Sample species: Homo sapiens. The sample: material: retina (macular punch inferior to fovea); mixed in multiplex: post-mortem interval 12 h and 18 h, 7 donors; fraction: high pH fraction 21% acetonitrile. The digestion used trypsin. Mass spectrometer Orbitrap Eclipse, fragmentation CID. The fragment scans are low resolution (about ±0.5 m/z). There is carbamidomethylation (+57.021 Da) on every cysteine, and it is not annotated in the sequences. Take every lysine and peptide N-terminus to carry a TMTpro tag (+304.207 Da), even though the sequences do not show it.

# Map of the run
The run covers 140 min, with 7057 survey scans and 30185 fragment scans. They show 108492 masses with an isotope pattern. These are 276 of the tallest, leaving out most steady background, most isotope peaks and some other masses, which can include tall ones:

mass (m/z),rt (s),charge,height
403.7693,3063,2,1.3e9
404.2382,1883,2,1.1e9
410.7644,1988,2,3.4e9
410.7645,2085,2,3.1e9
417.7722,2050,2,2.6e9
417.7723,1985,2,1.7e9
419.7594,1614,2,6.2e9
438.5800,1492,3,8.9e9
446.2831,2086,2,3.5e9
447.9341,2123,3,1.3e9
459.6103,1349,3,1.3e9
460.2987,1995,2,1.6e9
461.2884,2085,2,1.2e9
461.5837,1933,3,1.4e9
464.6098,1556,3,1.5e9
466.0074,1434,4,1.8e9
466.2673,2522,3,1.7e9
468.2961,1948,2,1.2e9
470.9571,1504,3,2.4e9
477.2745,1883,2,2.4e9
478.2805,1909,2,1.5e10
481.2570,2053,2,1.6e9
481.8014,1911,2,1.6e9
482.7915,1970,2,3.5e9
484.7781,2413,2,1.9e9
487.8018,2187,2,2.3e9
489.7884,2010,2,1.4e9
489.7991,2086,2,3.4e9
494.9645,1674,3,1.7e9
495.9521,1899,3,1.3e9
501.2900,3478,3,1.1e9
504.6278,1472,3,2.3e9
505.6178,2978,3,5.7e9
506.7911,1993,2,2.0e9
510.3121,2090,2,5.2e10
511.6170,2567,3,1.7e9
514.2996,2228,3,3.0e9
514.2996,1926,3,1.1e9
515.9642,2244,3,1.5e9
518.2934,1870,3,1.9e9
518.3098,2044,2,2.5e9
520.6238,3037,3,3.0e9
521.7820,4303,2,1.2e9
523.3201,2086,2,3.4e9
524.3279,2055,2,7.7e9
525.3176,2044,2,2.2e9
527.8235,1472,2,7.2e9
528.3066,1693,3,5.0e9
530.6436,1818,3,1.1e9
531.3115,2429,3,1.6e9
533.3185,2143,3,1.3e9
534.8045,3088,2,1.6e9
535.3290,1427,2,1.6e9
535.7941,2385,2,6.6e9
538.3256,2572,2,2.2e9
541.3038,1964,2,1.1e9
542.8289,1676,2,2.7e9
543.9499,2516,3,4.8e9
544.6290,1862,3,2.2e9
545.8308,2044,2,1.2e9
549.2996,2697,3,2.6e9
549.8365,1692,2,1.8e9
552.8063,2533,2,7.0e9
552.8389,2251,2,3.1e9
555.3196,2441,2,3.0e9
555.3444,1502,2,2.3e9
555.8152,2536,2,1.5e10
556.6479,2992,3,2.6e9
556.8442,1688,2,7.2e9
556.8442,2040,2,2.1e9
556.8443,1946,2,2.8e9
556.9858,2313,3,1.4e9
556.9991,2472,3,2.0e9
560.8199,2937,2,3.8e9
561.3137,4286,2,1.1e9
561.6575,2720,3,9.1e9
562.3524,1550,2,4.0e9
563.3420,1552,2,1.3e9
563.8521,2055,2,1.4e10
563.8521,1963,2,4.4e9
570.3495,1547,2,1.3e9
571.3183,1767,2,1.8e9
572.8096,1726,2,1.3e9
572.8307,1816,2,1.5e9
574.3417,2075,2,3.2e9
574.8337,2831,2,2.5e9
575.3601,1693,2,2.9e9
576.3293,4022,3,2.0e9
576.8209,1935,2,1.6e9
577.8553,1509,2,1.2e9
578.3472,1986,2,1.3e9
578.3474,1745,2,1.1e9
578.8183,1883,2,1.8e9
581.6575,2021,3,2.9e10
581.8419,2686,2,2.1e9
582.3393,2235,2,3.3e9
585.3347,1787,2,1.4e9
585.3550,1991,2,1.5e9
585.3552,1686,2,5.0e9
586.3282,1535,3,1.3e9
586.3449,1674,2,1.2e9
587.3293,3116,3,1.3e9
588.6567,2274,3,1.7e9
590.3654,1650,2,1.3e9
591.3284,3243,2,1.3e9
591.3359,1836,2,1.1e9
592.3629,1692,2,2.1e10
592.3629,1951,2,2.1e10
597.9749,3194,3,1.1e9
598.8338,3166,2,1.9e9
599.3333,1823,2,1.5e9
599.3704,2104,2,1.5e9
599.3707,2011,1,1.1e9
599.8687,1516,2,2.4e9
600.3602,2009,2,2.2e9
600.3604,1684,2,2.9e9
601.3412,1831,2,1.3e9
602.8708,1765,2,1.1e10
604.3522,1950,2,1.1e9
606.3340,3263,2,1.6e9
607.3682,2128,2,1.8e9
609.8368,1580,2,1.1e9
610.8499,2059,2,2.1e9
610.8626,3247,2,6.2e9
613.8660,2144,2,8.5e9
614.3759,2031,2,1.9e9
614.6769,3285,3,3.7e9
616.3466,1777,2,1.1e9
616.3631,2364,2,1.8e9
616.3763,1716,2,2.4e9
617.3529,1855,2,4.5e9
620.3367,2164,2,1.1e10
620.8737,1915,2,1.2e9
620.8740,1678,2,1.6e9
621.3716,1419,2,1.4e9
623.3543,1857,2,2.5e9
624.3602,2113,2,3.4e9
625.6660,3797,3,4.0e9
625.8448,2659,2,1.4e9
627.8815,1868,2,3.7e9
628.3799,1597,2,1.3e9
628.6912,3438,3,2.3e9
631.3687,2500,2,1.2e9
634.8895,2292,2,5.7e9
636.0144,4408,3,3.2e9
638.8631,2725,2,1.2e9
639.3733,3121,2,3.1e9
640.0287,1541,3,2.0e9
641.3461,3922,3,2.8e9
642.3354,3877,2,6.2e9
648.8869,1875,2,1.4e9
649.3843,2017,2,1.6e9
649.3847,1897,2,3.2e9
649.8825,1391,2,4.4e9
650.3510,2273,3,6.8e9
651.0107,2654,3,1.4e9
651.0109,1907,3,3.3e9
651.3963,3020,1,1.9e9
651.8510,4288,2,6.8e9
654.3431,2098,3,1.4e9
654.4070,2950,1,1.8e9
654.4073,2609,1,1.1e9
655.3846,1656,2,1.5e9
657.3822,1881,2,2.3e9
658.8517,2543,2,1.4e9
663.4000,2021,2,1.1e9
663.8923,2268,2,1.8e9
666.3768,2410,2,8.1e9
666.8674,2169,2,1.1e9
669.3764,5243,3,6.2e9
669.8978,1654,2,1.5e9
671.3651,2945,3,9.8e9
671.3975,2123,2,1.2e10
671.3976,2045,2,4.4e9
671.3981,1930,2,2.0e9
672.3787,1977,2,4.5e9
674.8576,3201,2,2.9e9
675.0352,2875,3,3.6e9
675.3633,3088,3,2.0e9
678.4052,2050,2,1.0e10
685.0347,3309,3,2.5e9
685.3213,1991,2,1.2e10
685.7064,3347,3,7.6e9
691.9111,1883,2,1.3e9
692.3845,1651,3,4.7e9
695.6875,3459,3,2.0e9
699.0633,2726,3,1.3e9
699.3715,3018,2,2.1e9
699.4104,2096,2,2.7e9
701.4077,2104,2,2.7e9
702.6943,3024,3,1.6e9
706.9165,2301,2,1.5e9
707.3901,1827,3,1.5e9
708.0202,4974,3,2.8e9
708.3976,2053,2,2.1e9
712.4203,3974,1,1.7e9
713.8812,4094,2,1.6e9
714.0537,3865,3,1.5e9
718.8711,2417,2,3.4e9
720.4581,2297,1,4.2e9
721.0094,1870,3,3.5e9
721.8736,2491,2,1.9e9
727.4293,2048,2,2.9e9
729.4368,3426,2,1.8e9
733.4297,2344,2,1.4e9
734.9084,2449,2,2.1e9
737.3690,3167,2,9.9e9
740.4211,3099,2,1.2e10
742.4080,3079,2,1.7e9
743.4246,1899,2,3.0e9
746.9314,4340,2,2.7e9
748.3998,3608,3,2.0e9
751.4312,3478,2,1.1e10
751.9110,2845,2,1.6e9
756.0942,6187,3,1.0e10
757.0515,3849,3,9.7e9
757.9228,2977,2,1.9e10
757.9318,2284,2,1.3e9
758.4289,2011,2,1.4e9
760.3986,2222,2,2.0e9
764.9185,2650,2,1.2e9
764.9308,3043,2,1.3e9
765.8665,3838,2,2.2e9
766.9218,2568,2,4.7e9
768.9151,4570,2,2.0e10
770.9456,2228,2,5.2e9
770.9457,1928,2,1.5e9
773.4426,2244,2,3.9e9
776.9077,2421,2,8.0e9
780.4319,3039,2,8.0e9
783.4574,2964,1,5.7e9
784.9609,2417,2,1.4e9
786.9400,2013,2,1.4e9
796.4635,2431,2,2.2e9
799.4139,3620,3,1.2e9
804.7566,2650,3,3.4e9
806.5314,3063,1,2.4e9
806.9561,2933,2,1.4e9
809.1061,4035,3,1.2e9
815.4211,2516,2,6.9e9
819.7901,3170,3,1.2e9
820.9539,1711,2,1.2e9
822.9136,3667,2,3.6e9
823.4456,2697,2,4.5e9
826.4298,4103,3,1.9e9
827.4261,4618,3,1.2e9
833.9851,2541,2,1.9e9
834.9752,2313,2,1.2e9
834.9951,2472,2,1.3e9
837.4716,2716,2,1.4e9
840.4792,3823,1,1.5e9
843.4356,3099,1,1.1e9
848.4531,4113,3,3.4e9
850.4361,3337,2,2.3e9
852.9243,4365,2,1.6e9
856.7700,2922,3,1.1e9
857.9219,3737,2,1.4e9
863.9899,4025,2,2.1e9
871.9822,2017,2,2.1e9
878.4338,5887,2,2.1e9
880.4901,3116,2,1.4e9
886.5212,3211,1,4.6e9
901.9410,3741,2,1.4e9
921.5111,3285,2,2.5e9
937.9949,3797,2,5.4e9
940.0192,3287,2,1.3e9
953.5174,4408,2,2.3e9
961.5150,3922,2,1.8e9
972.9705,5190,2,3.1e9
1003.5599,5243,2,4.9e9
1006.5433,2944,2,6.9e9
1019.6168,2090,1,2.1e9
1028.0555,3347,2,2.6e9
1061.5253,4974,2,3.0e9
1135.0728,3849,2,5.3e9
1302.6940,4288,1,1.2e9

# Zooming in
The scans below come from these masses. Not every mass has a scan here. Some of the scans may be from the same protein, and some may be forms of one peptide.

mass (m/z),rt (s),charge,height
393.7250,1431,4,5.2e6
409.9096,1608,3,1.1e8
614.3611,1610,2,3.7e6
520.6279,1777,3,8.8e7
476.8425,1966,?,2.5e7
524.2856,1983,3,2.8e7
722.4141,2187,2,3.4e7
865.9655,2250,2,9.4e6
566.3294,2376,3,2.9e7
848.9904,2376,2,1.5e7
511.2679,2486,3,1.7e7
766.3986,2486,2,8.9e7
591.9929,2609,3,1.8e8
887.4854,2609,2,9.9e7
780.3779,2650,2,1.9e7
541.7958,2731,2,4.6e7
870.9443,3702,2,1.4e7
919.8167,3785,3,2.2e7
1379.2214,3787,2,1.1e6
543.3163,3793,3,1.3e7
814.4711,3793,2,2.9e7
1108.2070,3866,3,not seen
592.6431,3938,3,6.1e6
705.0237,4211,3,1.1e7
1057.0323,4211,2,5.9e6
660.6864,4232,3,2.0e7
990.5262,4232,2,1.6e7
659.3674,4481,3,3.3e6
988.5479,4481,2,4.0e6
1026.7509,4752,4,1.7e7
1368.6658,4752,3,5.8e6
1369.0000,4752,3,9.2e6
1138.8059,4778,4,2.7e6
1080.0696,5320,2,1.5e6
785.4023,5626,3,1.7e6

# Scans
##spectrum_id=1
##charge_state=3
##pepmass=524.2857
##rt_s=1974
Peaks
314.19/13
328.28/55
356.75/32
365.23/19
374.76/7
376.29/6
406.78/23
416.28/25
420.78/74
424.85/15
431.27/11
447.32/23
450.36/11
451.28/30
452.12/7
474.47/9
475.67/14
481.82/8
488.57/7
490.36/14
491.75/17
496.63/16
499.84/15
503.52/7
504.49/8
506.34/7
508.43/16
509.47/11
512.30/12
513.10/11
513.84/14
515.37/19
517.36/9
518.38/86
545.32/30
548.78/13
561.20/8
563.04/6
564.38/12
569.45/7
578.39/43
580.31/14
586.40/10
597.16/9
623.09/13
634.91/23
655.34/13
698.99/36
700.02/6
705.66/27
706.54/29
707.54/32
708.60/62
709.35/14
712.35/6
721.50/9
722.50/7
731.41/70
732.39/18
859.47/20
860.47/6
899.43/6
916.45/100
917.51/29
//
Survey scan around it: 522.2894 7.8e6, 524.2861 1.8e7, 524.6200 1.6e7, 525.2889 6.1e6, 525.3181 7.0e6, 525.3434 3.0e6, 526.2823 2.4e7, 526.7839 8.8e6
Matched peaks:
  416.28 y3 +LQR
  545.32 y4 +E
  731.41 y5 +W
  859.47 y6 +Q
  916.45 y7 +G
  563.04 y9++ +AH
  376.29 b1 +A
  447.32 b2 +A
  518.38 b3 +A
  655.34 b4 +H
  328.28 b4++
  712.35 b5 +G
  356.75 b5++
  420.78 b6++ +Q
  513.84 b7++ +W
  578.39 b8++ +E
  634.91 b9++ +L
  698.99 b10++ +Q
  899.43 y7-NH3
  569.45 b8-H2O++
  490.36 a3
  732.39 y5 isotope
  860.47 y6 isotope
  917.51 y7 isotope
Matches: {"AAAHGQWELQR": "99%"}
From: Coiled-coil domain-containing protein 177 (CCDC177, Q9NQR7)

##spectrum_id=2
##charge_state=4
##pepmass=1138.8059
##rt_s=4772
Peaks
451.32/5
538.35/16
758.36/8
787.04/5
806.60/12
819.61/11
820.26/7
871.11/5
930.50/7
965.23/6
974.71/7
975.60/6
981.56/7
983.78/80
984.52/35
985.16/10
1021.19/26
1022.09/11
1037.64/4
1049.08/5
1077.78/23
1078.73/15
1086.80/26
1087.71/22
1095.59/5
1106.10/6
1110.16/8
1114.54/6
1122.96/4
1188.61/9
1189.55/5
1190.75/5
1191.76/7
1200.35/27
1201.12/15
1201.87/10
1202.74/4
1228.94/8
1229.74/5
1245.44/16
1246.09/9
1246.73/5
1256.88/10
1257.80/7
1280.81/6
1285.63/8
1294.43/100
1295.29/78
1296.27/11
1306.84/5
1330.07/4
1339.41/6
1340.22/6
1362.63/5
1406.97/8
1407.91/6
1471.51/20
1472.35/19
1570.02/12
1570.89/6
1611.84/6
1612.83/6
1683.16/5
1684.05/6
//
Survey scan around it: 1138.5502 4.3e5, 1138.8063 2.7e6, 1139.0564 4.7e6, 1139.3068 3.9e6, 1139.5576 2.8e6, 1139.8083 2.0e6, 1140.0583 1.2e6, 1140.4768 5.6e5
Matched peaks:
  451.32 y1 +K
  538.35 y2 +S
  758.36 y4 +GY
  930.50 y6 +GD
  1188.61 y8 +EE
  1611.84 y12
  806.60 y12++
  871.11 y13++ +E
  983.78 y15++ +PQ
  1049.08 y16++ +M
  1077.78 y17++ +G
  1256.88 y20++ +MVQ
  1106.10 y24+++
  1021.19 b12++
  1086.80 b13++ +M
  1200.35 b15++ +VQ
  1228.94 b16++ +G
  1294.43 b17++ +M
  1406.97 b19++ +PQ
  1471.51 b20++ +E
  1683.16 b24++
  1037.64 b13-H3PO4++
  1245.44 b17-H3PO4++
  1189.55 y8 isotope
  1612.83 y12 isotope
Matches: {"YVS[Phospho]SEGTEKEEIMVQGMPQEPVNIEEGDGYSK": "30%", "YVSS[Phospho]EGTEKEEIMVQGMPQEPVNIEEGDGYSK": "30%", "Y[Phospho]VSSEGTEKEEIMVQGMPQEPVNIEEGDGYSK": "10%", "YVSSEGT[Phospho]EKEEIMVQGMPQEPVNIEEGDGYSK": "10%", "other": "20%"}
Same sequence; the site is what is uncertain.
From: Ankyrin-2 (ANK2, Q01484)

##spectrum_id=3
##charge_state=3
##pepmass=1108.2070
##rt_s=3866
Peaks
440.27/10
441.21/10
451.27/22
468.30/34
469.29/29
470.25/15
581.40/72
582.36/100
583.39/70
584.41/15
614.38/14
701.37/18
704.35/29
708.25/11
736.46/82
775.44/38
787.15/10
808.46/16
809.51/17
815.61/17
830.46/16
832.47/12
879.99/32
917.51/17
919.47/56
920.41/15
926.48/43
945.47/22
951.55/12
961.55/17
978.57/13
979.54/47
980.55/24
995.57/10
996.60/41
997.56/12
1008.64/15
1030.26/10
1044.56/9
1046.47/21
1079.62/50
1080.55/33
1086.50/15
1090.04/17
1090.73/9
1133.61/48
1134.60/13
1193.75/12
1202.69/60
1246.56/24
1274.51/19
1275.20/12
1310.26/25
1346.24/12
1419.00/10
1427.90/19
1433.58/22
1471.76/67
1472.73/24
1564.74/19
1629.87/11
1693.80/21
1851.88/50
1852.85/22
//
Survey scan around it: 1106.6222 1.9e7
Matched peaks:
  451.27 y1 +K
  614.38 y2 +Y
  701.37 y3 +S
  830.46 y4 +E
  1046.47 y6 +SE
  1133.61 y7 +S
  1471.76 y10 +PQI
  736.46 y10++
  787.15 y11++ +T
  1629.87 y12 +G
  815.61 y12++
  879.99 y13++ +E
  945.47 y14++ +M
  1202.69 y19++
  1274.51 y21++ +GS
  1310.26 y22++ +A
  704.35 b4
  775.44 b5 +A
  832.47 b6 +G
  919.47 b7 +S
  1433.58 b12
  1564.74 b13 +M
  1693.80 b14 +E
  1851.88 b16 +GT
  926.48 b16++
  1193.75 y19-H2O++
  917.51 b16-H2O++
  1086.50 b19-H2O++
  1346.24 b24-H2O++
  1246.56 y8 or y20++
  920.41 b7 isotope
  1134.60 y7 isotope
  1472.73 y10 isotope
  1852.85 b16 isotope
Matches: {"NEGVAGSPCGSLMEGTPQISSEESYK": "99%"}
From: Ankyrin-2 (ANK2, Q01484)

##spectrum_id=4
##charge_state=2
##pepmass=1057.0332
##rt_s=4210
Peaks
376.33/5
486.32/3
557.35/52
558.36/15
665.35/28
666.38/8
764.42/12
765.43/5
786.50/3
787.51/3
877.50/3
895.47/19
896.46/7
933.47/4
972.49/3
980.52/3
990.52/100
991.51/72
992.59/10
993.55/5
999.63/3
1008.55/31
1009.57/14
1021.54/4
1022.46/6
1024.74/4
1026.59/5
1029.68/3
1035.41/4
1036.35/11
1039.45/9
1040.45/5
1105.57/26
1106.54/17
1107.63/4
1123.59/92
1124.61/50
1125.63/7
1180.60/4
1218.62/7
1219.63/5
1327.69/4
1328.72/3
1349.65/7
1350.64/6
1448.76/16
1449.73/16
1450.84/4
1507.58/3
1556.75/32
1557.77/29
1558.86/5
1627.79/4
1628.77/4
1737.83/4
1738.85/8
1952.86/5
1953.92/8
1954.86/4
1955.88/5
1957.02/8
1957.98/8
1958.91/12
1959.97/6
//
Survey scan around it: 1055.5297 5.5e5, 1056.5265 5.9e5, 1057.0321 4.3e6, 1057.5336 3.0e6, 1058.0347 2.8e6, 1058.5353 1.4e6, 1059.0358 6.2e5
Matched peaks:
  486.32 y4
  557.35 y5 +A
  786.50 y8 +GGD
  933.47 y9 +F
  990.52 y10 +G
  1218.62 y12 +LN[Deamidated]
  1349.65 y13 +M
  1448.76 y14 +V
  1737.83 y17 +SSD
  376.33 b1 +A
  665.35 b4 +SSD
  764.42 b5 +V
  895.47 b6 +M
  1008.55 b7 +L
  1123.59 b8 +N[Deamidated]
  1180.60 b9 +G
  1327.69 b10 +F
  1556.75 b13 +GGD
  1627.79 b14 +A
  972.49 y10-H2O
  877.50 b6-H2O
  980.52 a7
  1105.57 y11 or b8-H2O
  558.36 y5 isotope
  666.38 b4 isotope
  765.43 b5 isotope
  896.46 b6 isotope
  991.51 y10 isotope
  1009.57 b7 isotope
  1124.61 b8 isotope
  1219.63 y12 isotope
  1328.72 b10 isotope
  1350.64 y13 isotope
  1449.73 y14 isotope
  1557.77 b13 isotope
  1628.77 b14 isotope
Matches: {"ASSDVMLN[Deamidated]GFGGDAPTLR": "99%"}
From: Ankyrin-2 (ANK2, Q01484)

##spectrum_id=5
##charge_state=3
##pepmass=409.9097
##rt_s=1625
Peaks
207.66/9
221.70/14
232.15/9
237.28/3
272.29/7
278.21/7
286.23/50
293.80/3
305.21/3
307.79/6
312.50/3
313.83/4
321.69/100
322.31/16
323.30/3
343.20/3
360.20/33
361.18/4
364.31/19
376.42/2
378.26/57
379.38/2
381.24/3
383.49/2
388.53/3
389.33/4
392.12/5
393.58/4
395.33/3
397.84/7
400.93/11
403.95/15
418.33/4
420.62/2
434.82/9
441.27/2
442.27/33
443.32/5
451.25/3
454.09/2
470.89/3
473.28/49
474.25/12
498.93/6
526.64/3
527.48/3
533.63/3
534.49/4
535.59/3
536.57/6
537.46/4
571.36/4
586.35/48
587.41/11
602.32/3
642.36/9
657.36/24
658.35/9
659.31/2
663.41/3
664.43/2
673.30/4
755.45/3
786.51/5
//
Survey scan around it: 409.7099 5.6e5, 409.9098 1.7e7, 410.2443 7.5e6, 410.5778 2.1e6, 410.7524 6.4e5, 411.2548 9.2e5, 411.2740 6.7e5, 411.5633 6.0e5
Matched peaks:
  232.15 y2 +GR
  360.20 y3 +Q
  473.28 y4 +L
  237.28 y4++
  586.35 y5 +L
  293.80 y5++
  657.36 y6 +A
  786.51 y7 +E
  442.27 b1 +H
  221.70 b1++
  571.36 b2 +E
  286.23 b2++
  642.36 b3 +A
  321.69 b3++
  755.45 b4 +L
  378.26 b4++
  434.82 b5++ +L
  343.20 y3-NH3
  403.95 precursor-H2O+++
  361.18 y3 isotope
  443.32 b1 isotope
  474.25 y4 isotope
  587.41 y5 isotope
  658.35 y6 isotope
Matches: {"HEALLQGR": "99%"}
From: Coiled-coil domain-containing protein 177 (CCDC177, Q9NQR7)

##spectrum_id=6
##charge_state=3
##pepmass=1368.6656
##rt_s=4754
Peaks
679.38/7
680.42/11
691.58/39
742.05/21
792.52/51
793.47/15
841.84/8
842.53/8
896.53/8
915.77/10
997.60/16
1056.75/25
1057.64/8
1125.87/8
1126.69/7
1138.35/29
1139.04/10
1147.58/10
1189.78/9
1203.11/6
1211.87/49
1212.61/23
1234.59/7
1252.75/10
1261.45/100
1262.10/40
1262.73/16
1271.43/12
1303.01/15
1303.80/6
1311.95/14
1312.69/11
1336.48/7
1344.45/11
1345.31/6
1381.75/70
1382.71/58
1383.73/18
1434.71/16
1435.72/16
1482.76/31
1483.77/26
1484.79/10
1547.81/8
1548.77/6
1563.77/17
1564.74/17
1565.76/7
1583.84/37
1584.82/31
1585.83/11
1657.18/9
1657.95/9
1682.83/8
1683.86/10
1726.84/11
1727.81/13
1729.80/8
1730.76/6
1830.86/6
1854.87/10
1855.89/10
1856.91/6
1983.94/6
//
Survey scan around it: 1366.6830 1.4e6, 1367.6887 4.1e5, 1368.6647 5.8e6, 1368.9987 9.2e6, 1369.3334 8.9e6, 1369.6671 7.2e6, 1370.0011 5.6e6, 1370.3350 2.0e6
Matched peaks:
  680.42 y3 +TQK
  896.53 y5 +SE
  997.60 y6 +T
  1381.75 y10
  691.58 y10++
  1482.76 y11 +T
  742.05 y11++
  1583.84 y12 +T
  1682.83 y13 +V
  841.84 y13++
  915.77 y14++ +F
  1125.87 y17++ +QEY
  1189.78 y18++ +Q
  1271.43 y19++ +Y
  1435.72 y22++ +SLE
  1657.18 y26++
  679.38 b3 +MQD
  1147.58 b7
  1234.59 b8 +S
  1434.71 b10 +SL
  1563.77 b11 +E
  1726.84 b12 +Y
  1854.87 b13 +Q
  1056.75 b15++ +QE
  1138.35 b16++ +Y
  1211.87 b17++ +F
  1261.45 b18++ +V
  1311.95 b19++ +T
  1262.10 y19-H2O++
  792.52 b4 or y12++
  1382.71 y10 isotope
  1483.77 y11 isotope
  1564.74 b11 isotope
  1584.82 y12 isotope
  1683.86 y13 isotope
  1727.81 b12 isotope
  1855.89 b13 isotope
Matches: {"MQDLPEESSLEYQQEYFVTTPGTETSETQK": "99%"}
From: Ankyrin-2 (ANK2, Q01484)

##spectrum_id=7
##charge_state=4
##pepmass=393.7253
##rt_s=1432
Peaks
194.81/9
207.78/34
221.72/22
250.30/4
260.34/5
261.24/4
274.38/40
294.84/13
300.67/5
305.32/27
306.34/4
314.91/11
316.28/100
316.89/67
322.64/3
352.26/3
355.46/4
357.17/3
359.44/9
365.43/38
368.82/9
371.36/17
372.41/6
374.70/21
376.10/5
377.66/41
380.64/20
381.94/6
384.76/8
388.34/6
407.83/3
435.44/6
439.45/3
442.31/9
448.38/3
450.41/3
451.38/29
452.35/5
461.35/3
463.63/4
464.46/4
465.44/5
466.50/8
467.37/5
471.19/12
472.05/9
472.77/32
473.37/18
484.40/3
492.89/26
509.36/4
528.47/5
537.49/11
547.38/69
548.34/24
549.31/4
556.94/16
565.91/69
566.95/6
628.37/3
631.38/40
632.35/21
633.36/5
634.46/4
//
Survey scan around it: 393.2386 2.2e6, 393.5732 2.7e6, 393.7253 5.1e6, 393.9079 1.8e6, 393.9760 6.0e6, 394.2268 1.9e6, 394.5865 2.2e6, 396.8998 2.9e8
Matched peaks:
  451.38 y1 +K
  294.84 y2++ +H
  472.77 y5++ +LQD
  537.49 y6++ +E
  565.91 y7++ +G
  377.66 y7+++
  442.31 b1 +H
  221.72 b1++
  628.37 b3 +GE
  314.91 b3++
  371.36 b4++ +L
  492.89 b6++ +QD
  374.70 b7+++ +H
  471.19 a2
  452.35 y1 isotope
Matches: {"HGELQDHK": "99%"}
From: Centrosome-associated protein CEP250 (CEP250, Q9BV73)

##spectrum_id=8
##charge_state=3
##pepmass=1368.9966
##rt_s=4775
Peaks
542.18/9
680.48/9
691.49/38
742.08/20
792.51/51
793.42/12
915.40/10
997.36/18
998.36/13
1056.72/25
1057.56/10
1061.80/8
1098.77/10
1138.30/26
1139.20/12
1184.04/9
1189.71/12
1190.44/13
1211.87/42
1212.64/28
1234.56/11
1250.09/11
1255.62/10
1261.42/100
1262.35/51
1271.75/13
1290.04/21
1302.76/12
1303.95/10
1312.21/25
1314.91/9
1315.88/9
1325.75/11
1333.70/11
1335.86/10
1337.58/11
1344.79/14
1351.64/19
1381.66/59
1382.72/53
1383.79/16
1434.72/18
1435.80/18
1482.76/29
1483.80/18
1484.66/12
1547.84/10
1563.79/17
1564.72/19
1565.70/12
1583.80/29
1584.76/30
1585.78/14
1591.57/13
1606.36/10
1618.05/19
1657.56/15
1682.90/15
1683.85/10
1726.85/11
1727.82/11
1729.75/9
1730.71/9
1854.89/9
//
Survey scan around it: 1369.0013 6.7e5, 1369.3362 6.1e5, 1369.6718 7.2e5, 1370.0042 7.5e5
Matched peaks:
  680.48 y3 +TQK
  1381.66 y10
  691.49 y10++
  1482.76 y11 +T
  742.08 y11++
  1583.80 y12 +T
  1682.90 y13 +V
  1061.80 y16++ +EYF
  1189.71 y18++ +QQ
  1335.86 y20++ +EY
  1435.80 y22++ +SL
  1234.56 b8
  1434.72 b10 +SL
  1563.79 b11 +E
  1726.85 b12 +Y
  1854.89 b13 +Q
  1056.72 b15++ +QE
  1138.30 b16++ +Y
  1211.87 b17++ +F
  1261.42 b18++ +V
  1302.76 b19-H2O++
  792.51 b4 or y12++
  997.36 y15++ or y6
  1382.72 y10 isotope
  1483.80 y11 isotope
  1564.72 b11 isotope
  1584.76 y12 isotope
  1683.85 y13 isotope
  1727.82 b12 isotope
Matches: {"MQDLPEESSLEYQQEYFVTTPGTETSETQK as its M+1 isotope": "60%", "MQDLPEESSLEYQQ[Deamidated]EYFVTTPGTETSETQK": "20%", "MQDLPEESSLEYQ[Deamidated]QEYFVTTPGTETSETQK": "5%", "other": "15%"}
From: Ankyrin-2 (ANK2, Q01484)

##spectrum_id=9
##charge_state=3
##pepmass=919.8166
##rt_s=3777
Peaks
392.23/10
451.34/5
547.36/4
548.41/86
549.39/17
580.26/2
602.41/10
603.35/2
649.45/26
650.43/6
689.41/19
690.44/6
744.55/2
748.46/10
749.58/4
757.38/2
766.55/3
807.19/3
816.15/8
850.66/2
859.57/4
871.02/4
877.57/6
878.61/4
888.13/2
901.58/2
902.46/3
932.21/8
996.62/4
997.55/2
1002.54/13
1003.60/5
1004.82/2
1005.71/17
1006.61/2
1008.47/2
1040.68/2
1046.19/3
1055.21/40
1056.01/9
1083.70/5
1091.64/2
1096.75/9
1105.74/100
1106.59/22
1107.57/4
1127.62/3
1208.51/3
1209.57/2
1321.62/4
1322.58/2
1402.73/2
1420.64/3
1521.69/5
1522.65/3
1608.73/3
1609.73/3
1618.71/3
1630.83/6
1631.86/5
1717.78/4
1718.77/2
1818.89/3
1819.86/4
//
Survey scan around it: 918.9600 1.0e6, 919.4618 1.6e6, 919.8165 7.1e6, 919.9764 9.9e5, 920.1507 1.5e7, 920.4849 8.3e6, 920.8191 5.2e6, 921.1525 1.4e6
Matched peaks:
  451.34 y1 +K
  548.41 y2 +P
  649.45 y3 +T
  748.46 y4 +V
  877.57 y5 +E
  1040.68 y6 +Y
  1127.62 y7 +S
  392.23 b1 +S
  602.41 b3 +PL
  689.41 b4 +S
  901.58 b6 +PD
  1002.54 b7 +T
  1402.73 b11
  766.55 b12++ +E
  1630.83 b13 +V
  816.15 b13++
  1717.78 b14 +S
  1005.71 b16++ +YE
  1055.21 b17++ +V
  1105.74 b18++ +T
  757.38 b12-H2O++
  996.62 b16-H2O++
  1046.19 b17-H2O++
  1096.75 b18-H2O++
  549.39 y2 isotope
  603.35 b3 isotope
  650.43 y3 isotope
  690.44 b4 isotope
  749.58 y4 isotope
  1003.60 b7 isotope
  1631.86 b13 isotope
  1718.77 b14 isotope
Matches: {"SPLSPDTPSSEEVSYEVTPK": "99%"}
From: Ankyrin-2 (ANK2, Q01484)

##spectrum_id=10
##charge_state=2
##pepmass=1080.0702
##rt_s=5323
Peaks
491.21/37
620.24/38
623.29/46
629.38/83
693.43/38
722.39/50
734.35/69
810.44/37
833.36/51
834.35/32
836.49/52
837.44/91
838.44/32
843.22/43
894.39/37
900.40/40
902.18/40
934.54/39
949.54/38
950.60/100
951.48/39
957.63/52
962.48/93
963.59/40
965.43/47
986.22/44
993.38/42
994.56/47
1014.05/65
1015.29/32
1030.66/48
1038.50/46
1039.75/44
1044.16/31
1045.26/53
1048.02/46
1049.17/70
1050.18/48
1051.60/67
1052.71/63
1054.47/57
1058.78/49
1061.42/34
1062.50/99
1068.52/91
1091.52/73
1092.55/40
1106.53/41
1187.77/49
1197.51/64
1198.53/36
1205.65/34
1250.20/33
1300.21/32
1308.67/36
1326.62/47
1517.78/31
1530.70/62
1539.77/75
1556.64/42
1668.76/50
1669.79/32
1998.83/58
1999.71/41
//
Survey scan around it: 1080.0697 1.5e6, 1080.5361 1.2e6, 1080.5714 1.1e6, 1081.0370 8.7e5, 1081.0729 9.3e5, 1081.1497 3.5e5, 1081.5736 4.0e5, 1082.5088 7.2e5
Matched peaks:
  629.38 y5
  1068.52 y9
  1197.51 y10 +E
  1326.62 y11 +E
  1539.77 y13 +NV
  1668.76 y14 +E
  491.21 b1 +W
  620.24 b2 +E
  734.35 b3 +N
  833.36 b4 +V
  962.48 b5 +E
  1091.52 b6 +E
  1530.70 b10
  834.35 b4 isotope
  963.59 b5 isotope
  1092.55 b6 isotope
  1198.53 y10 isotope
  1669.79 y14 isotope
Matches: {"WENVEEPNLDELLVR": "99%"}
From: Centrosome-associated protein CEP250 (CEP250, Q9BV73)

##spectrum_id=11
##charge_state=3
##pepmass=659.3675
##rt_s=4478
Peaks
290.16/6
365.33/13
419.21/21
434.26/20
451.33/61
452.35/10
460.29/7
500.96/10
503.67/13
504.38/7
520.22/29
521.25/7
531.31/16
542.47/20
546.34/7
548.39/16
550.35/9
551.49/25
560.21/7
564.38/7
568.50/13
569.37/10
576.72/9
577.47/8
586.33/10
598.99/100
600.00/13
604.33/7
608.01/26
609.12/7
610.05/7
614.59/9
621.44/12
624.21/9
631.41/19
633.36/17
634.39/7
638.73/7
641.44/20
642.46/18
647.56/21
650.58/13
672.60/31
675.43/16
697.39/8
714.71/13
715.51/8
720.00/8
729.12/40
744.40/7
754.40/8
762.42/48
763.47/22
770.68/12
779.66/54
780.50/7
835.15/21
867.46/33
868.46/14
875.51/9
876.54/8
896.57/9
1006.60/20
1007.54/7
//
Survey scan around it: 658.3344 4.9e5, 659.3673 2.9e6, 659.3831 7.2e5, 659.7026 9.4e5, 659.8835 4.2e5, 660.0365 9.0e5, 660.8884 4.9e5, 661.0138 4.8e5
Matched peaks:
  290.16 y2 +DR
  419.21 y3 +E
  520.22 y4 +T
  633.36 y5 +L
  762.42 y6 +E
  875.51 y7 +I
  675.43 b4
  500.96 b7++ +PVE
  551.49 b8++ +T
  608.01 b9++ +I
  672.60 b10++ +E
  729.12 b11++ +L
  779.66 b12++ +T
  744.40 y6-H2O
  542.47 b8-H2O++
  598.99 b9-H2O++
  720.00 b11-H2O++
  770.68 b12-H2O++
  835.15 b13-H2O++
  546.34 a3
  521.25 y4 isotope
  634.39 y5 isotope
  763.47 y6 isotope
Matches: {"VLGTPVETIELTEDR": "90%"}
From: Multifunctional protein CAD (CAD, P27708)

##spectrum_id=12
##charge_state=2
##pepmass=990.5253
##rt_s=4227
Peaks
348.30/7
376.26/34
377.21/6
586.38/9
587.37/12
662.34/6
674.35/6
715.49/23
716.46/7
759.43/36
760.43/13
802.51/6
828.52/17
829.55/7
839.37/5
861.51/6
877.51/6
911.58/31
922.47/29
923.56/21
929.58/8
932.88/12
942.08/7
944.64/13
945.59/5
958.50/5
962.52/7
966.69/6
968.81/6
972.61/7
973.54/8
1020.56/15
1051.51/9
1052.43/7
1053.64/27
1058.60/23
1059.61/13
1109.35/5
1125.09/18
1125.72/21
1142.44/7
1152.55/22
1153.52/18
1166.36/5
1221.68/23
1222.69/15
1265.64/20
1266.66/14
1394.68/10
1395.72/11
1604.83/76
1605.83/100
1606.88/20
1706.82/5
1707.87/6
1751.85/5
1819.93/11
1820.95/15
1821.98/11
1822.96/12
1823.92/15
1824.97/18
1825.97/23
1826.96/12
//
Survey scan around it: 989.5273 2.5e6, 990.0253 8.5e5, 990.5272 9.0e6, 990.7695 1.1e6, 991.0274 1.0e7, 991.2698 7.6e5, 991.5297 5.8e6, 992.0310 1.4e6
Matched peaks:
  662.34 y5
  759.43 y6 +P
  922.47 y7 +Y
  1051.51 y8 +E
  1152.55 y9 +T
  1265.64 y10 +I
  1394.68 y11 +E
  1604.83 y13 +PL
  376.26 b1 +A
  586.38 b3 +PL
  715.49 b4 +E
  828.52 b5 +I
  929.58 b6 +T
  1058.60 b7 +E
  1221.68 b8 +Y
  1706.82 b12
  911.58 b6-H2O
  348.30 a1
  377.21 b1 isotope
  716.46 b4 isotope
  760.43 y6 isotope
  829.55 b5 isotope
  923.56 y7 isotope
  1052.43 y8 isotope
  1059.61 b7 isotope
  1153.52 y9 isotope
  1222.69 b8 isotope
  1266.66 y10 isotope
  1395.72 y11 isotope
  1707.87 b12 isotope
Matches: {"APLEITEYPCVEVR": "99%"}
From: Ankyrin-2 (ANK2, Q01484)

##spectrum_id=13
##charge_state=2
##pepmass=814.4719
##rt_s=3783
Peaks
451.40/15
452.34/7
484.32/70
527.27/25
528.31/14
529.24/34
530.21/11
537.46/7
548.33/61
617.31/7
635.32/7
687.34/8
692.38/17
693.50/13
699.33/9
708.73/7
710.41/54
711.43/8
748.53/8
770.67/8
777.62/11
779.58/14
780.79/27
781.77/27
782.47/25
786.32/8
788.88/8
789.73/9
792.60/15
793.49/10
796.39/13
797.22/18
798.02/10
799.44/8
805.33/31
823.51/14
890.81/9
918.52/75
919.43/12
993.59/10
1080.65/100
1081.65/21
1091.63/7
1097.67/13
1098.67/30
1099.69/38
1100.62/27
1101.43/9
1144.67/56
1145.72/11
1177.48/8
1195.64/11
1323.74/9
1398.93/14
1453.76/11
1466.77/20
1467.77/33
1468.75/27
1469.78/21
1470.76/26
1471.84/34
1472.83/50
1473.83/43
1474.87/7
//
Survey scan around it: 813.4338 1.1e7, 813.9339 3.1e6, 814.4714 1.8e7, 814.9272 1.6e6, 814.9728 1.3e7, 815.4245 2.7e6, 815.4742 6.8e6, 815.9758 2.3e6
Matched peaks:
  484.32 y4
  710.41 y6 +PE
  823.51 y7 +L
  993.59 y9 +GL
  1080.65 y10 +S
  1195.64 y11 +D
  548.33 b3 +GAD
  635.32 b4 +S
  692.38 b5 +G
  918.52 b7 +LL
  1144.67 b9 +PE
  1453.76 b12 +PVI
  617.31 b4-H2O
  805.33 precursor-H2O++
  711.43 y6 isotope
  919.43 b7 isotope
  1081.65 y10 isotope
  1145.72 b9 isotope
Matches: {"GADSGLLPEPVIR": "99%"}
From: Ankyrin-2 (ANK2, Q01484)

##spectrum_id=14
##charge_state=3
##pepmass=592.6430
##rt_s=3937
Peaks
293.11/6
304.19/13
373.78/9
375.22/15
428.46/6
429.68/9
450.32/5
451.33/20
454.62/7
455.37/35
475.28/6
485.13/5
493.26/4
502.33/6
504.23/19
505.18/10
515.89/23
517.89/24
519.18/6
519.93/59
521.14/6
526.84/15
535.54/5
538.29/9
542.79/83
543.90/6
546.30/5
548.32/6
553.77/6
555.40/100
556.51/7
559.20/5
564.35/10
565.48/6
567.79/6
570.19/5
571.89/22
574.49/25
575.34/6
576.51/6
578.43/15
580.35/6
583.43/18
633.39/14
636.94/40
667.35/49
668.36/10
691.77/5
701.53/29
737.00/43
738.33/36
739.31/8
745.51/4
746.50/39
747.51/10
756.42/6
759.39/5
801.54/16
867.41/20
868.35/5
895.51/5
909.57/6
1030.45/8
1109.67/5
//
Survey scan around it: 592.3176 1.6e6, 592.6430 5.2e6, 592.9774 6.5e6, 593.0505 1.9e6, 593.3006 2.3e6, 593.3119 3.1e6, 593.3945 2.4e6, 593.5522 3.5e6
Matched peaks:
  304.19 y2 +ER
  375.22 y3 +A
  504.23 y4 +E
  667.35 y5 +Y
  738.33 y6 +A
  867.41 y7 +E
  1030.45 y8 +Y
  515.89 y8++
  475.28 b2 +VA
  633.39 b4 +TG
  746.50 b5 +L
  373.78 b5++
  909.57 b6 +Y
  455.37 b6++
  519.93 b7++ +E
  1109.67 b8 +A
  555.40 b8++
  636.94 b9++ +Y
  701.53 b10++ +E
  737.00 b11++ +A
  801.54 b12++ +E
  546.30 b8-H2O++
  548.32 a3
  668.36 y5 isotope
  739.31 y6 isotope
  747.51 b5 isotope
  868.35 y7 isotope
Matches: {"VATGLYEAYEAER": "99%"}
From: Coiled-coil domain-containing protein 177 (CCDC177, Q9NQR7)

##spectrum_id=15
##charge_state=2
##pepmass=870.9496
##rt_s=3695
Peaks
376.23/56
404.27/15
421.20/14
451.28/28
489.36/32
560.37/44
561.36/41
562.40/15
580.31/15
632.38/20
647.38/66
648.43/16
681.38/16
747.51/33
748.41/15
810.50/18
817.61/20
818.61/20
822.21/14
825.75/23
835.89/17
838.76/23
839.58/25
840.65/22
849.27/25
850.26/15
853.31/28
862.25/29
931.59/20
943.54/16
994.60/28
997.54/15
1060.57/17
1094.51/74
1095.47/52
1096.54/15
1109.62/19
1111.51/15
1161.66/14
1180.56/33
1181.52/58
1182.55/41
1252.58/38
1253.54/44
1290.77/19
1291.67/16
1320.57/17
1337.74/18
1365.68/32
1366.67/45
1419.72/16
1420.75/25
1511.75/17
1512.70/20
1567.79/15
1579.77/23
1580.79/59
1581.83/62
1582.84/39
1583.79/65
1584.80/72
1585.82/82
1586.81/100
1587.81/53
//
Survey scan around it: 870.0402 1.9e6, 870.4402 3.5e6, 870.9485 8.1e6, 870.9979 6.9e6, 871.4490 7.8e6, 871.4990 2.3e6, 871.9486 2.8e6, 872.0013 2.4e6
Matched peaks:
  451.28 y3 +EFR
  580.31 y4 +E
  853.31 y6 +CL
  997.54 y8 +GS
  1094.51 y9 +P
  1181.52 y10 +S
  1252.58 y11 +A
  1365.68 y12 +L
  376.23 b1 +A
  489.36 b2 +L
  560.37 b3 +A
  647.38 b4 +S
  1161.66 b9
  1290.77 b10 +E
  1419.72 b11 +E
  862.25 precursor-H2O++
  648.43 b4 isotope
  1095.47 y9 isotope
  1182.55 y10 isotope
  1291.67 b10 isotope
Matches: {"ALASPGSCLEEFR": "99%"}
From: Collagen alpha-1(IV) chain (COL4A1, P02462) (or a close relative)

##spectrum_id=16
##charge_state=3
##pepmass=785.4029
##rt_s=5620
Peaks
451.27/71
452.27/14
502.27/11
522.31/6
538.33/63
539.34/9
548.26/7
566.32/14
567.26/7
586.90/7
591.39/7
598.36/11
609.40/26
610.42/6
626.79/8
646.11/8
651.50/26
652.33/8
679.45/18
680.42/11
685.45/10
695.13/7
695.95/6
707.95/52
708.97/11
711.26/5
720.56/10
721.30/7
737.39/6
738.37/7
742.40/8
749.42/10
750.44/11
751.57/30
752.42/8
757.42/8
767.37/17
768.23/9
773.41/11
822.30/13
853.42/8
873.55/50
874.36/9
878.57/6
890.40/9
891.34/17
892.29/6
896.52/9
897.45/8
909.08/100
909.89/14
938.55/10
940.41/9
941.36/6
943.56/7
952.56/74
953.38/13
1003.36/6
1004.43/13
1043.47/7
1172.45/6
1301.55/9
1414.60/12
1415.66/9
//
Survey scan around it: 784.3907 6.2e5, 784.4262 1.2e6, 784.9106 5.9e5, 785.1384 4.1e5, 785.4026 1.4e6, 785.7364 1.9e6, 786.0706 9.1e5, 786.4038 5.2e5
Matched peaks:
  451.27 y1 +K
  538.33 y2 +S
  609.40 y3 +A
  738.37 y4 +E
  853.42 y5 +D
  940.41 y6 +S
  749.42 b4
  896.52 b5 +F
  1043.47 b6 +F
  1172.45 b7 +E
  586.90 b7++
  1301.55 b8 +E
  651.50 b8++
  1414.60 b9 +I
  707.95 b9++
  751.57 b10++ +S
  873.55 b12++ +DE
  909.08 b13++ +A
  952.56 b14++ +S
  591.39 y3-H2O
  878.57 b5-H2O
  742.40 b10-H2O++
  943.56 b14-H2O++
  452.27 y1 isotope
  539.34 y2 isotope
  610.42 y3 isotope
  941.36 y6 isotope
  1415.66 b9 isotope
Matches: {"N[Deamidated]SIEFFEEISDEASK": "95%"}
From: Ankyrin-2 (ANK2, Q01484)

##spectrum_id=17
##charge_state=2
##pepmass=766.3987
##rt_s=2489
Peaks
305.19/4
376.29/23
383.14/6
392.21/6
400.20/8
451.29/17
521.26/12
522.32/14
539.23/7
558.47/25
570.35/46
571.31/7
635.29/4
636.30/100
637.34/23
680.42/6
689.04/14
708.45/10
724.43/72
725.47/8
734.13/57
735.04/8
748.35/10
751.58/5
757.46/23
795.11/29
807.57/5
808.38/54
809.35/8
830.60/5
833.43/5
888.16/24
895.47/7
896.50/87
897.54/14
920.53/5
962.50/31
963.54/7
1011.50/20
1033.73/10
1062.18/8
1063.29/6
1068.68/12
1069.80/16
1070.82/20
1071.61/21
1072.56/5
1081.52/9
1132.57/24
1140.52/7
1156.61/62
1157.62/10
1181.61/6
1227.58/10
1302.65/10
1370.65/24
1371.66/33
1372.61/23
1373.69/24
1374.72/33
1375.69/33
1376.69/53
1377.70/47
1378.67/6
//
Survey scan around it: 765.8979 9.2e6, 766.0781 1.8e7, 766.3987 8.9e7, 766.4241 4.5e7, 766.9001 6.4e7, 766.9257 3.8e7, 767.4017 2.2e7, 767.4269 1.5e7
Matched peaks:
  451.29 y1 +K
  724.43 y3 +SW
  896.50 y5 +GD
  1011.50 y6 +N[Deamidated]
  1140.52 y7 +E
  392.21 b1 +S
  521.26 b2 +E
  636.30 b3 +N[Deamidated]
  808.38 b5 +GD
  895.47 b6 +S
  1081.52 b7 +W
  757.46 precursor-H2O++
  725.47 y3 isotope
  809.35 b5 isotope
  897.54 y5 isotope
Matches: {"SEN[Deamidated]GDSWK": "98%"}
From: Ankyrin-2 (ANK2, Q01484)

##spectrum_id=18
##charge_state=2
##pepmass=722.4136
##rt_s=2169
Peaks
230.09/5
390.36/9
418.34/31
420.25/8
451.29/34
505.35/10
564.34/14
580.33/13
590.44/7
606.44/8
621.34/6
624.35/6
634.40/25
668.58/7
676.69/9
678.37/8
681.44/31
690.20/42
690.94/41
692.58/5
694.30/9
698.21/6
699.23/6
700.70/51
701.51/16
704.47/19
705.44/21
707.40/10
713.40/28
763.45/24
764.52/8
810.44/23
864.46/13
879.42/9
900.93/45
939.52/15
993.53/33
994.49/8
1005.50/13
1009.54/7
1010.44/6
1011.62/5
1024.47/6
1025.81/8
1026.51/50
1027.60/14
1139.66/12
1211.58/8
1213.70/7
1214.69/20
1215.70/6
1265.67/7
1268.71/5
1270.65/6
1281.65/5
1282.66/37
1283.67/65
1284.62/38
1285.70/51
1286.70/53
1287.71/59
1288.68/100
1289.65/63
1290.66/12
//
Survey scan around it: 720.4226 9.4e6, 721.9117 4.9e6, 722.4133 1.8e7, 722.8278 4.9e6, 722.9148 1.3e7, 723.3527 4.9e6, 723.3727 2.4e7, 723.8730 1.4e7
Matched peaks:
  451.29 y1 +K
  580.33 y2 +E
  681.44 y3 +T
  810.44 y4 +E
  939.52 y5 +E
  1026.51 y6 +S
  418.34 b1 +L
  505.35 b2 +S
  634.40 b3 +E
  763.45 b4 +E
  864.46 b5 +T
  993.53 b6 +E
  1009.54 y6-NH3
  390.36 a1
  606.44 a3
  713.40 precursor-H2O++
  764.52 b4 isotope
  994.49 b6 isotope
  1010.44 y6-NH3 isotope
  1027.60 y6 isotope
Matches: {"LSEETEK": "99%"}
From: Ankyrin-2 (ANK2, Q01484) (or a close relative)

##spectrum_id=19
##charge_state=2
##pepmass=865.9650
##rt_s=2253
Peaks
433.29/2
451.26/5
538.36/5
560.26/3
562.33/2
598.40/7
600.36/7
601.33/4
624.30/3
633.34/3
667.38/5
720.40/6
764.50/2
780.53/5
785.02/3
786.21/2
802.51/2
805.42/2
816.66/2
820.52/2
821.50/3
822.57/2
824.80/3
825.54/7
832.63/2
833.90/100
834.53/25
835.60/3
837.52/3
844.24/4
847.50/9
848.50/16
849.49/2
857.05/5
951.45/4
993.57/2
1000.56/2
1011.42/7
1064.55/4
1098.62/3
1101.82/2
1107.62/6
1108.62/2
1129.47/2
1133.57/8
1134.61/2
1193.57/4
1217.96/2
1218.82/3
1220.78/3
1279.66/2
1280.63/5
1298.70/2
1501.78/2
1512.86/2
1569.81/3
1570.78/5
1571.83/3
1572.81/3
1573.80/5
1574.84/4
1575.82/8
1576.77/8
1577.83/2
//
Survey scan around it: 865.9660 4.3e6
Matched peaks:
  451.26 y1 +K
  538.36 y2 +S
  667.38 y3 +E
  780.53 y4 +I
  993.57 y6 +NV
  1107.62 y7 +N
  1279.66 y9 +GD
  624.30 b3 +M[Oxidation]GD
  951.45 b6 +NNV
  1064.55 b7 +I
  1193.57 b8 +E
  1280.63 b9 +S
  433.29 y1-H2O
  720.40 b4-H2O
  834.53 b5-H2O
  857.05 precursor-H2O++
  835.60 b5-H2O isotope
  1108.62 y7 isotope
Matches: {"M[Oxidation]GDNNVIESK": "85%", "other": "15%"}
From: Dynactin subunit 6 (DCTN6, O00399)

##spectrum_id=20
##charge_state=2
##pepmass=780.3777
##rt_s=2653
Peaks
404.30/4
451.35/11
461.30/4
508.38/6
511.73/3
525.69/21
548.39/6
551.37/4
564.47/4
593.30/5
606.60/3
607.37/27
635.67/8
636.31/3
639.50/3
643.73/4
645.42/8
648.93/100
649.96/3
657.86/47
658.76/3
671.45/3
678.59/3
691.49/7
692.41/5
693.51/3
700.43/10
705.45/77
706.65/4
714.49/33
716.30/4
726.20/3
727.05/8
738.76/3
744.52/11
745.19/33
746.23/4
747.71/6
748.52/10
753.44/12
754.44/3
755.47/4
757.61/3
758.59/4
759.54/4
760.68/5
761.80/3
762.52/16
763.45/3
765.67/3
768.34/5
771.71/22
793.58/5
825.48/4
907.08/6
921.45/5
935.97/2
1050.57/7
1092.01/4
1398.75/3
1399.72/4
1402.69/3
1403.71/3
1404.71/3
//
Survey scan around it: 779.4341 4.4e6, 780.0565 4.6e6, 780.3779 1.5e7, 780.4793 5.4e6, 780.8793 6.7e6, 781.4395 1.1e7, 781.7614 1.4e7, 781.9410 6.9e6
Matched peaks:
  404.30 b1 +V
  727.05 b3 +YC
  921.45 b5 +GH
  1050.57 b6 +E
  525.69 b6++
  607.37 b7++ +Y
  657.86 b8++ +T
  714.49 b9++ +I
  648.93 b8-H2O++
  705.45 b9-H2O++
  1399.72 a9
  771.71 precursor-H2O++
Matches: {"VYCGHEYTIN": "98%"}
From: Hydroxyacylglutathione hydrolase, mitochondrial (HAGH, Q16775)

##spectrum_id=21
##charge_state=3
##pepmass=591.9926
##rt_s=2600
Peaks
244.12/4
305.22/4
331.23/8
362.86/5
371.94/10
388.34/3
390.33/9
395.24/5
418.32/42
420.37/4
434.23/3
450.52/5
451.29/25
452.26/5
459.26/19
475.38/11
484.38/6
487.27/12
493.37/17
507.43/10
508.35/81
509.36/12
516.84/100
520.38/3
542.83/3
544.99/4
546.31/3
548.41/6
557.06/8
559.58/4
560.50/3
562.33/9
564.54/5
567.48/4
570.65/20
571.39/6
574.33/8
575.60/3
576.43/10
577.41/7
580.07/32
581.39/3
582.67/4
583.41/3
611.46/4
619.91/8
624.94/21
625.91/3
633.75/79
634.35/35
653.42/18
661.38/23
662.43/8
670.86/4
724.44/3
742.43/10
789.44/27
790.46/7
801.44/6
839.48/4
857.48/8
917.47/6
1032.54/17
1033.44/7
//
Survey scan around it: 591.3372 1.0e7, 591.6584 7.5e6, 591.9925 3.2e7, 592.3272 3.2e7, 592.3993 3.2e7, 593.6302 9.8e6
Matched peaks:
  451.29 y1 +K
  508.35 y2 +G
  742.43 y4 +FS
  371.94 y4++
  857.48 y5 +D
  493.37 y6++ +Q
  670.86 y9++ +QVQ
  434.23 b1 +E
  562.33 b2 +Q
  661.38 b3 +V
  789.44 b4 +Q
  917.47 b5 +Q
  459.26 b5++
  1032.54 b6 +D
  516.84 b6++
  633.75 b8++ +FS
  724.44 y4-H2O
  839.48 y5-H2O
  624.94 b8-H2O++
  653.42 b9-H2O++
  452.26 y1 isotope
  509.36 y2 isotope
  790.46 b4 isotope
  1033.44 b6 isotope
Matches: {"EQVQQDFSGK": "99%"}
From: Ankyrin-2 (ANK2, Q01484)

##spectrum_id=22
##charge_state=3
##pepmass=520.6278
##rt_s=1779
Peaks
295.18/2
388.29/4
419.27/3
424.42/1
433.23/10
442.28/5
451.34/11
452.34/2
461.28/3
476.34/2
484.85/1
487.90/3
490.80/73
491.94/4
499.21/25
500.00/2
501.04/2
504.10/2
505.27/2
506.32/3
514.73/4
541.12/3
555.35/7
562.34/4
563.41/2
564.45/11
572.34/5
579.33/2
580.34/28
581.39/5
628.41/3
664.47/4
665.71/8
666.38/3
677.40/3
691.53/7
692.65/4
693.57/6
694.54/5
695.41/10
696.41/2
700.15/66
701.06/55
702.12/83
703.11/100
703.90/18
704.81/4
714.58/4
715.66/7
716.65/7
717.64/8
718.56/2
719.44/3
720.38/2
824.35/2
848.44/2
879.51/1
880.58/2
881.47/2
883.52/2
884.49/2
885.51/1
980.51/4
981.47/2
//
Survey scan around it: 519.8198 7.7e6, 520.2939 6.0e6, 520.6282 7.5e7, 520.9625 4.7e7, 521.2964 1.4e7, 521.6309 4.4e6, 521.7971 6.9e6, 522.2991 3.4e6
Matched peaks:
  451.34 y1 +K
  580.34 y2 +E
  695.41 y3 +D
  824.35 y4 +E
  461.28 b1 +R
  980.51 b5
  490.80 b5++
  555.35 b6++ +E
  562.34 y2-H2O
  677.40 y3-H2O
  572.34 b2-NH3
  719.44 b3-NH3
  452.34 y1 isotope
  581.39 y2 isotope
  696.41 y3 isotope
  981.47 b5 isotope
Matches: {"RQFEDEK": "99%"}
From: Septin-7 (SEPTIN7, Q16181)

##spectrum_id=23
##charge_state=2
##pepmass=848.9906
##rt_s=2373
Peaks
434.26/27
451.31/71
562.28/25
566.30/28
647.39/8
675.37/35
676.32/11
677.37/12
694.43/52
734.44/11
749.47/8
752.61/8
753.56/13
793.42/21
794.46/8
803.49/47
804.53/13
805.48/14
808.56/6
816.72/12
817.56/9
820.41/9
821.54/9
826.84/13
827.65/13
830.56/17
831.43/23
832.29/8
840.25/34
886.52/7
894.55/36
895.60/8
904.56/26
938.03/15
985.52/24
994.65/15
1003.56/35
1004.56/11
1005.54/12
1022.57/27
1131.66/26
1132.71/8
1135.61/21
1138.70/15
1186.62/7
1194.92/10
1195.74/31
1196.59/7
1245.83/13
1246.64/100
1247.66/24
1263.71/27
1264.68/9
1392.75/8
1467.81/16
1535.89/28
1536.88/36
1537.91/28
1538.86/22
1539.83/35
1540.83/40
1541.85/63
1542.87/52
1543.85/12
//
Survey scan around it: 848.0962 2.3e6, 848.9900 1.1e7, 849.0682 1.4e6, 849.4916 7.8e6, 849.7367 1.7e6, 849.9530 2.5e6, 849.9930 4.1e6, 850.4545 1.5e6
Matched peaks:
  451.31 y1 +K
  566.30 y2 +D
  694.43 y3 +Q
  793.42 y4 +V
  894.55 y5 +T
  1022.57 y6 +Q
  1135.61 y7 +L
  1263.71 y8 +Q
  434.26 b1 +E
  562.28 b2 +Q
  675.37 b3 +L
  803.49 b4 +Q
  904.56 b5 +T
  1003.56 b6 +V
  1131.66 b7 +Q
  1246.64 b8 +D
  677.37 y3-NH3
  1005.54 y6-NH3
  886.52 b5-H2O
  985.52 b6-H2O
  647.39 a3
  840.25 precursor-H2O++
  676.32 b3 isotope
  794.46 y4 isotope
  804.53 b4 isotope
  895.60 y5 isotope
  1132.71 b7 isotope
  1247.66 b8 isotope
  1264.68 y8 isotope
Matches: {"EQLQTVQDK": "99%"}
From: Ankyrin-2 (ANK2, Q01484)

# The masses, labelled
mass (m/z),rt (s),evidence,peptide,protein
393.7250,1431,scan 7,HGELQDHK,CEP250
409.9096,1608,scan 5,HEALLQGR,CCDC177
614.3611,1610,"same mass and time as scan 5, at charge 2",HEALLQGR,CCDC177
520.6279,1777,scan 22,RQFEDEK,SEPTIN7
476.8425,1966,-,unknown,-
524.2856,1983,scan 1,AAAHGQWELQR,CCDC177
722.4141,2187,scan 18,LSEETEK,ANK2 (or a close relative)
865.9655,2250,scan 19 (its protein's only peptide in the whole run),M[Oxidation]GDNNVIESK,DCTN6 (rests on one peptide)
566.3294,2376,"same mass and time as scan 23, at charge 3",EQLQTVQDK,ANK2
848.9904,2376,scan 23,EQLQTVQDK,ANK2
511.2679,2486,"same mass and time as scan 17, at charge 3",SEN[Deamidated]GDSWK,ANK2
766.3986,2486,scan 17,SEN[Deamidated]GDSWK,ANK2
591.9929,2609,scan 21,EQVQQDFSGK,ANK2
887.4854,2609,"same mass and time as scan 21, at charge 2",EQVQQDFSGK,ANK2
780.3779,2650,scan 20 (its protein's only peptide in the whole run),VYCGHEYTIN,HAGH (rests on one peptide)
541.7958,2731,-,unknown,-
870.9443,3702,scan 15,ALASPGSCLEEFR,COL4A1 (or a close relative)
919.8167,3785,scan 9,SPLSPDTPSSEEVSYEVTPK,ANK2
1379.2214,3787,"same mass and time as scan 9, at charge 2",SPLSPDTPSSEEVSYEVTPK,ANK2
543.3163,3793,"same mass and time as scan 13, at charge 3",GADSGLLPEPVIR,ANK2
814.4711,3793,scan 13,GADSGLLPEPVIR,ANK2
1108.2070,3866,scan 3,NEGVAGSPCGSLMEGTPQISSEESYK,ANK2
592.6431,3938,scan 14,VATGLYEAYEAER,CCDC177
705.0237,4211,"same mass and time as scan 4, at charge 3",ASSDVMLN[Deamidated]GFGGDAPTLR,ANK2
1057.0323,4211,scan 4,ASSDVMLN[Deamidated]GFGGDAPTLR,ANK2
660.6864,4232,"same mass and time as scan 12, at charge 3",APLEITEYPCVEVR,ANK2
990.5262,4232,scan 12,APLEITEYPCVEVR,ANK2
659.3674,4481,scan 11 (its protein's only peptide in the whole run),VLGTPVETIELTEDR,CAD (rests on one peptide)
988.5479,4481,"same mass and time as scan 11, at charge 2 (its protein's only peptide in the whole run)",VLGTPVETIELTEDR,CAD (rests on one peptide)
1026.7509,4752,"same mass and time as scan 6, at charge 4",MQDLPEESSLEYQQEYFVTTPGTETSETQK,ANK2
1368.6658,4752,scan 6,MQDLPEESSLEYQQEYFVTTPGTETSETQK,ANK2
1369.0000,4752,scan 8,MQDLPEESSLEYQQEYFVTTPGTETSETQK as its M+1 isotope (modification uncertain),ANK2
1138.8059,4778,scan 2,YVS[Phospho]SEGTEKEEIMVQGMPQEPVNIEEGDGYSK (site uncertain),ANK2
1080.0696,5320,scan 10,WENVEEPNLDELLVR,CEP250
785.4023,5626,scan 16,N[Deamidated]SIEFFEEISDEASK,ANK2

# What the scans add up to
- Scans 1, 5 and 14: 3 peptides of Coiled-coil domain-containing protein 177 (CCDC177, Q9NQR7). These scans cover residues 129-141, 360-370 and 512-519 of its 707 residues.
- Scans 2, 3, 4, 6, 8, 9, 12, 13, 16, 17, 18, 21 and 23: 12 peptides of Ankyrin-2 (ANK2, Q01484). These scans cover residues 1099-1106, 1242-1259, 1607-1620, 1653-1661, 2155-2161, 2207-2232, 2534-2553, 2676-2688, 3473-3487, 3747-3786 and 3907-3938 of its 3957 residues. 1 of the peptides could also come from a close relative.
- Scans 7 and 10: 2 peptides of Centrosome-associated protein CEP250 (CEP250, Q9BV73). These scans cover residues 88-102 and 1858-1865 of its 2442 residues.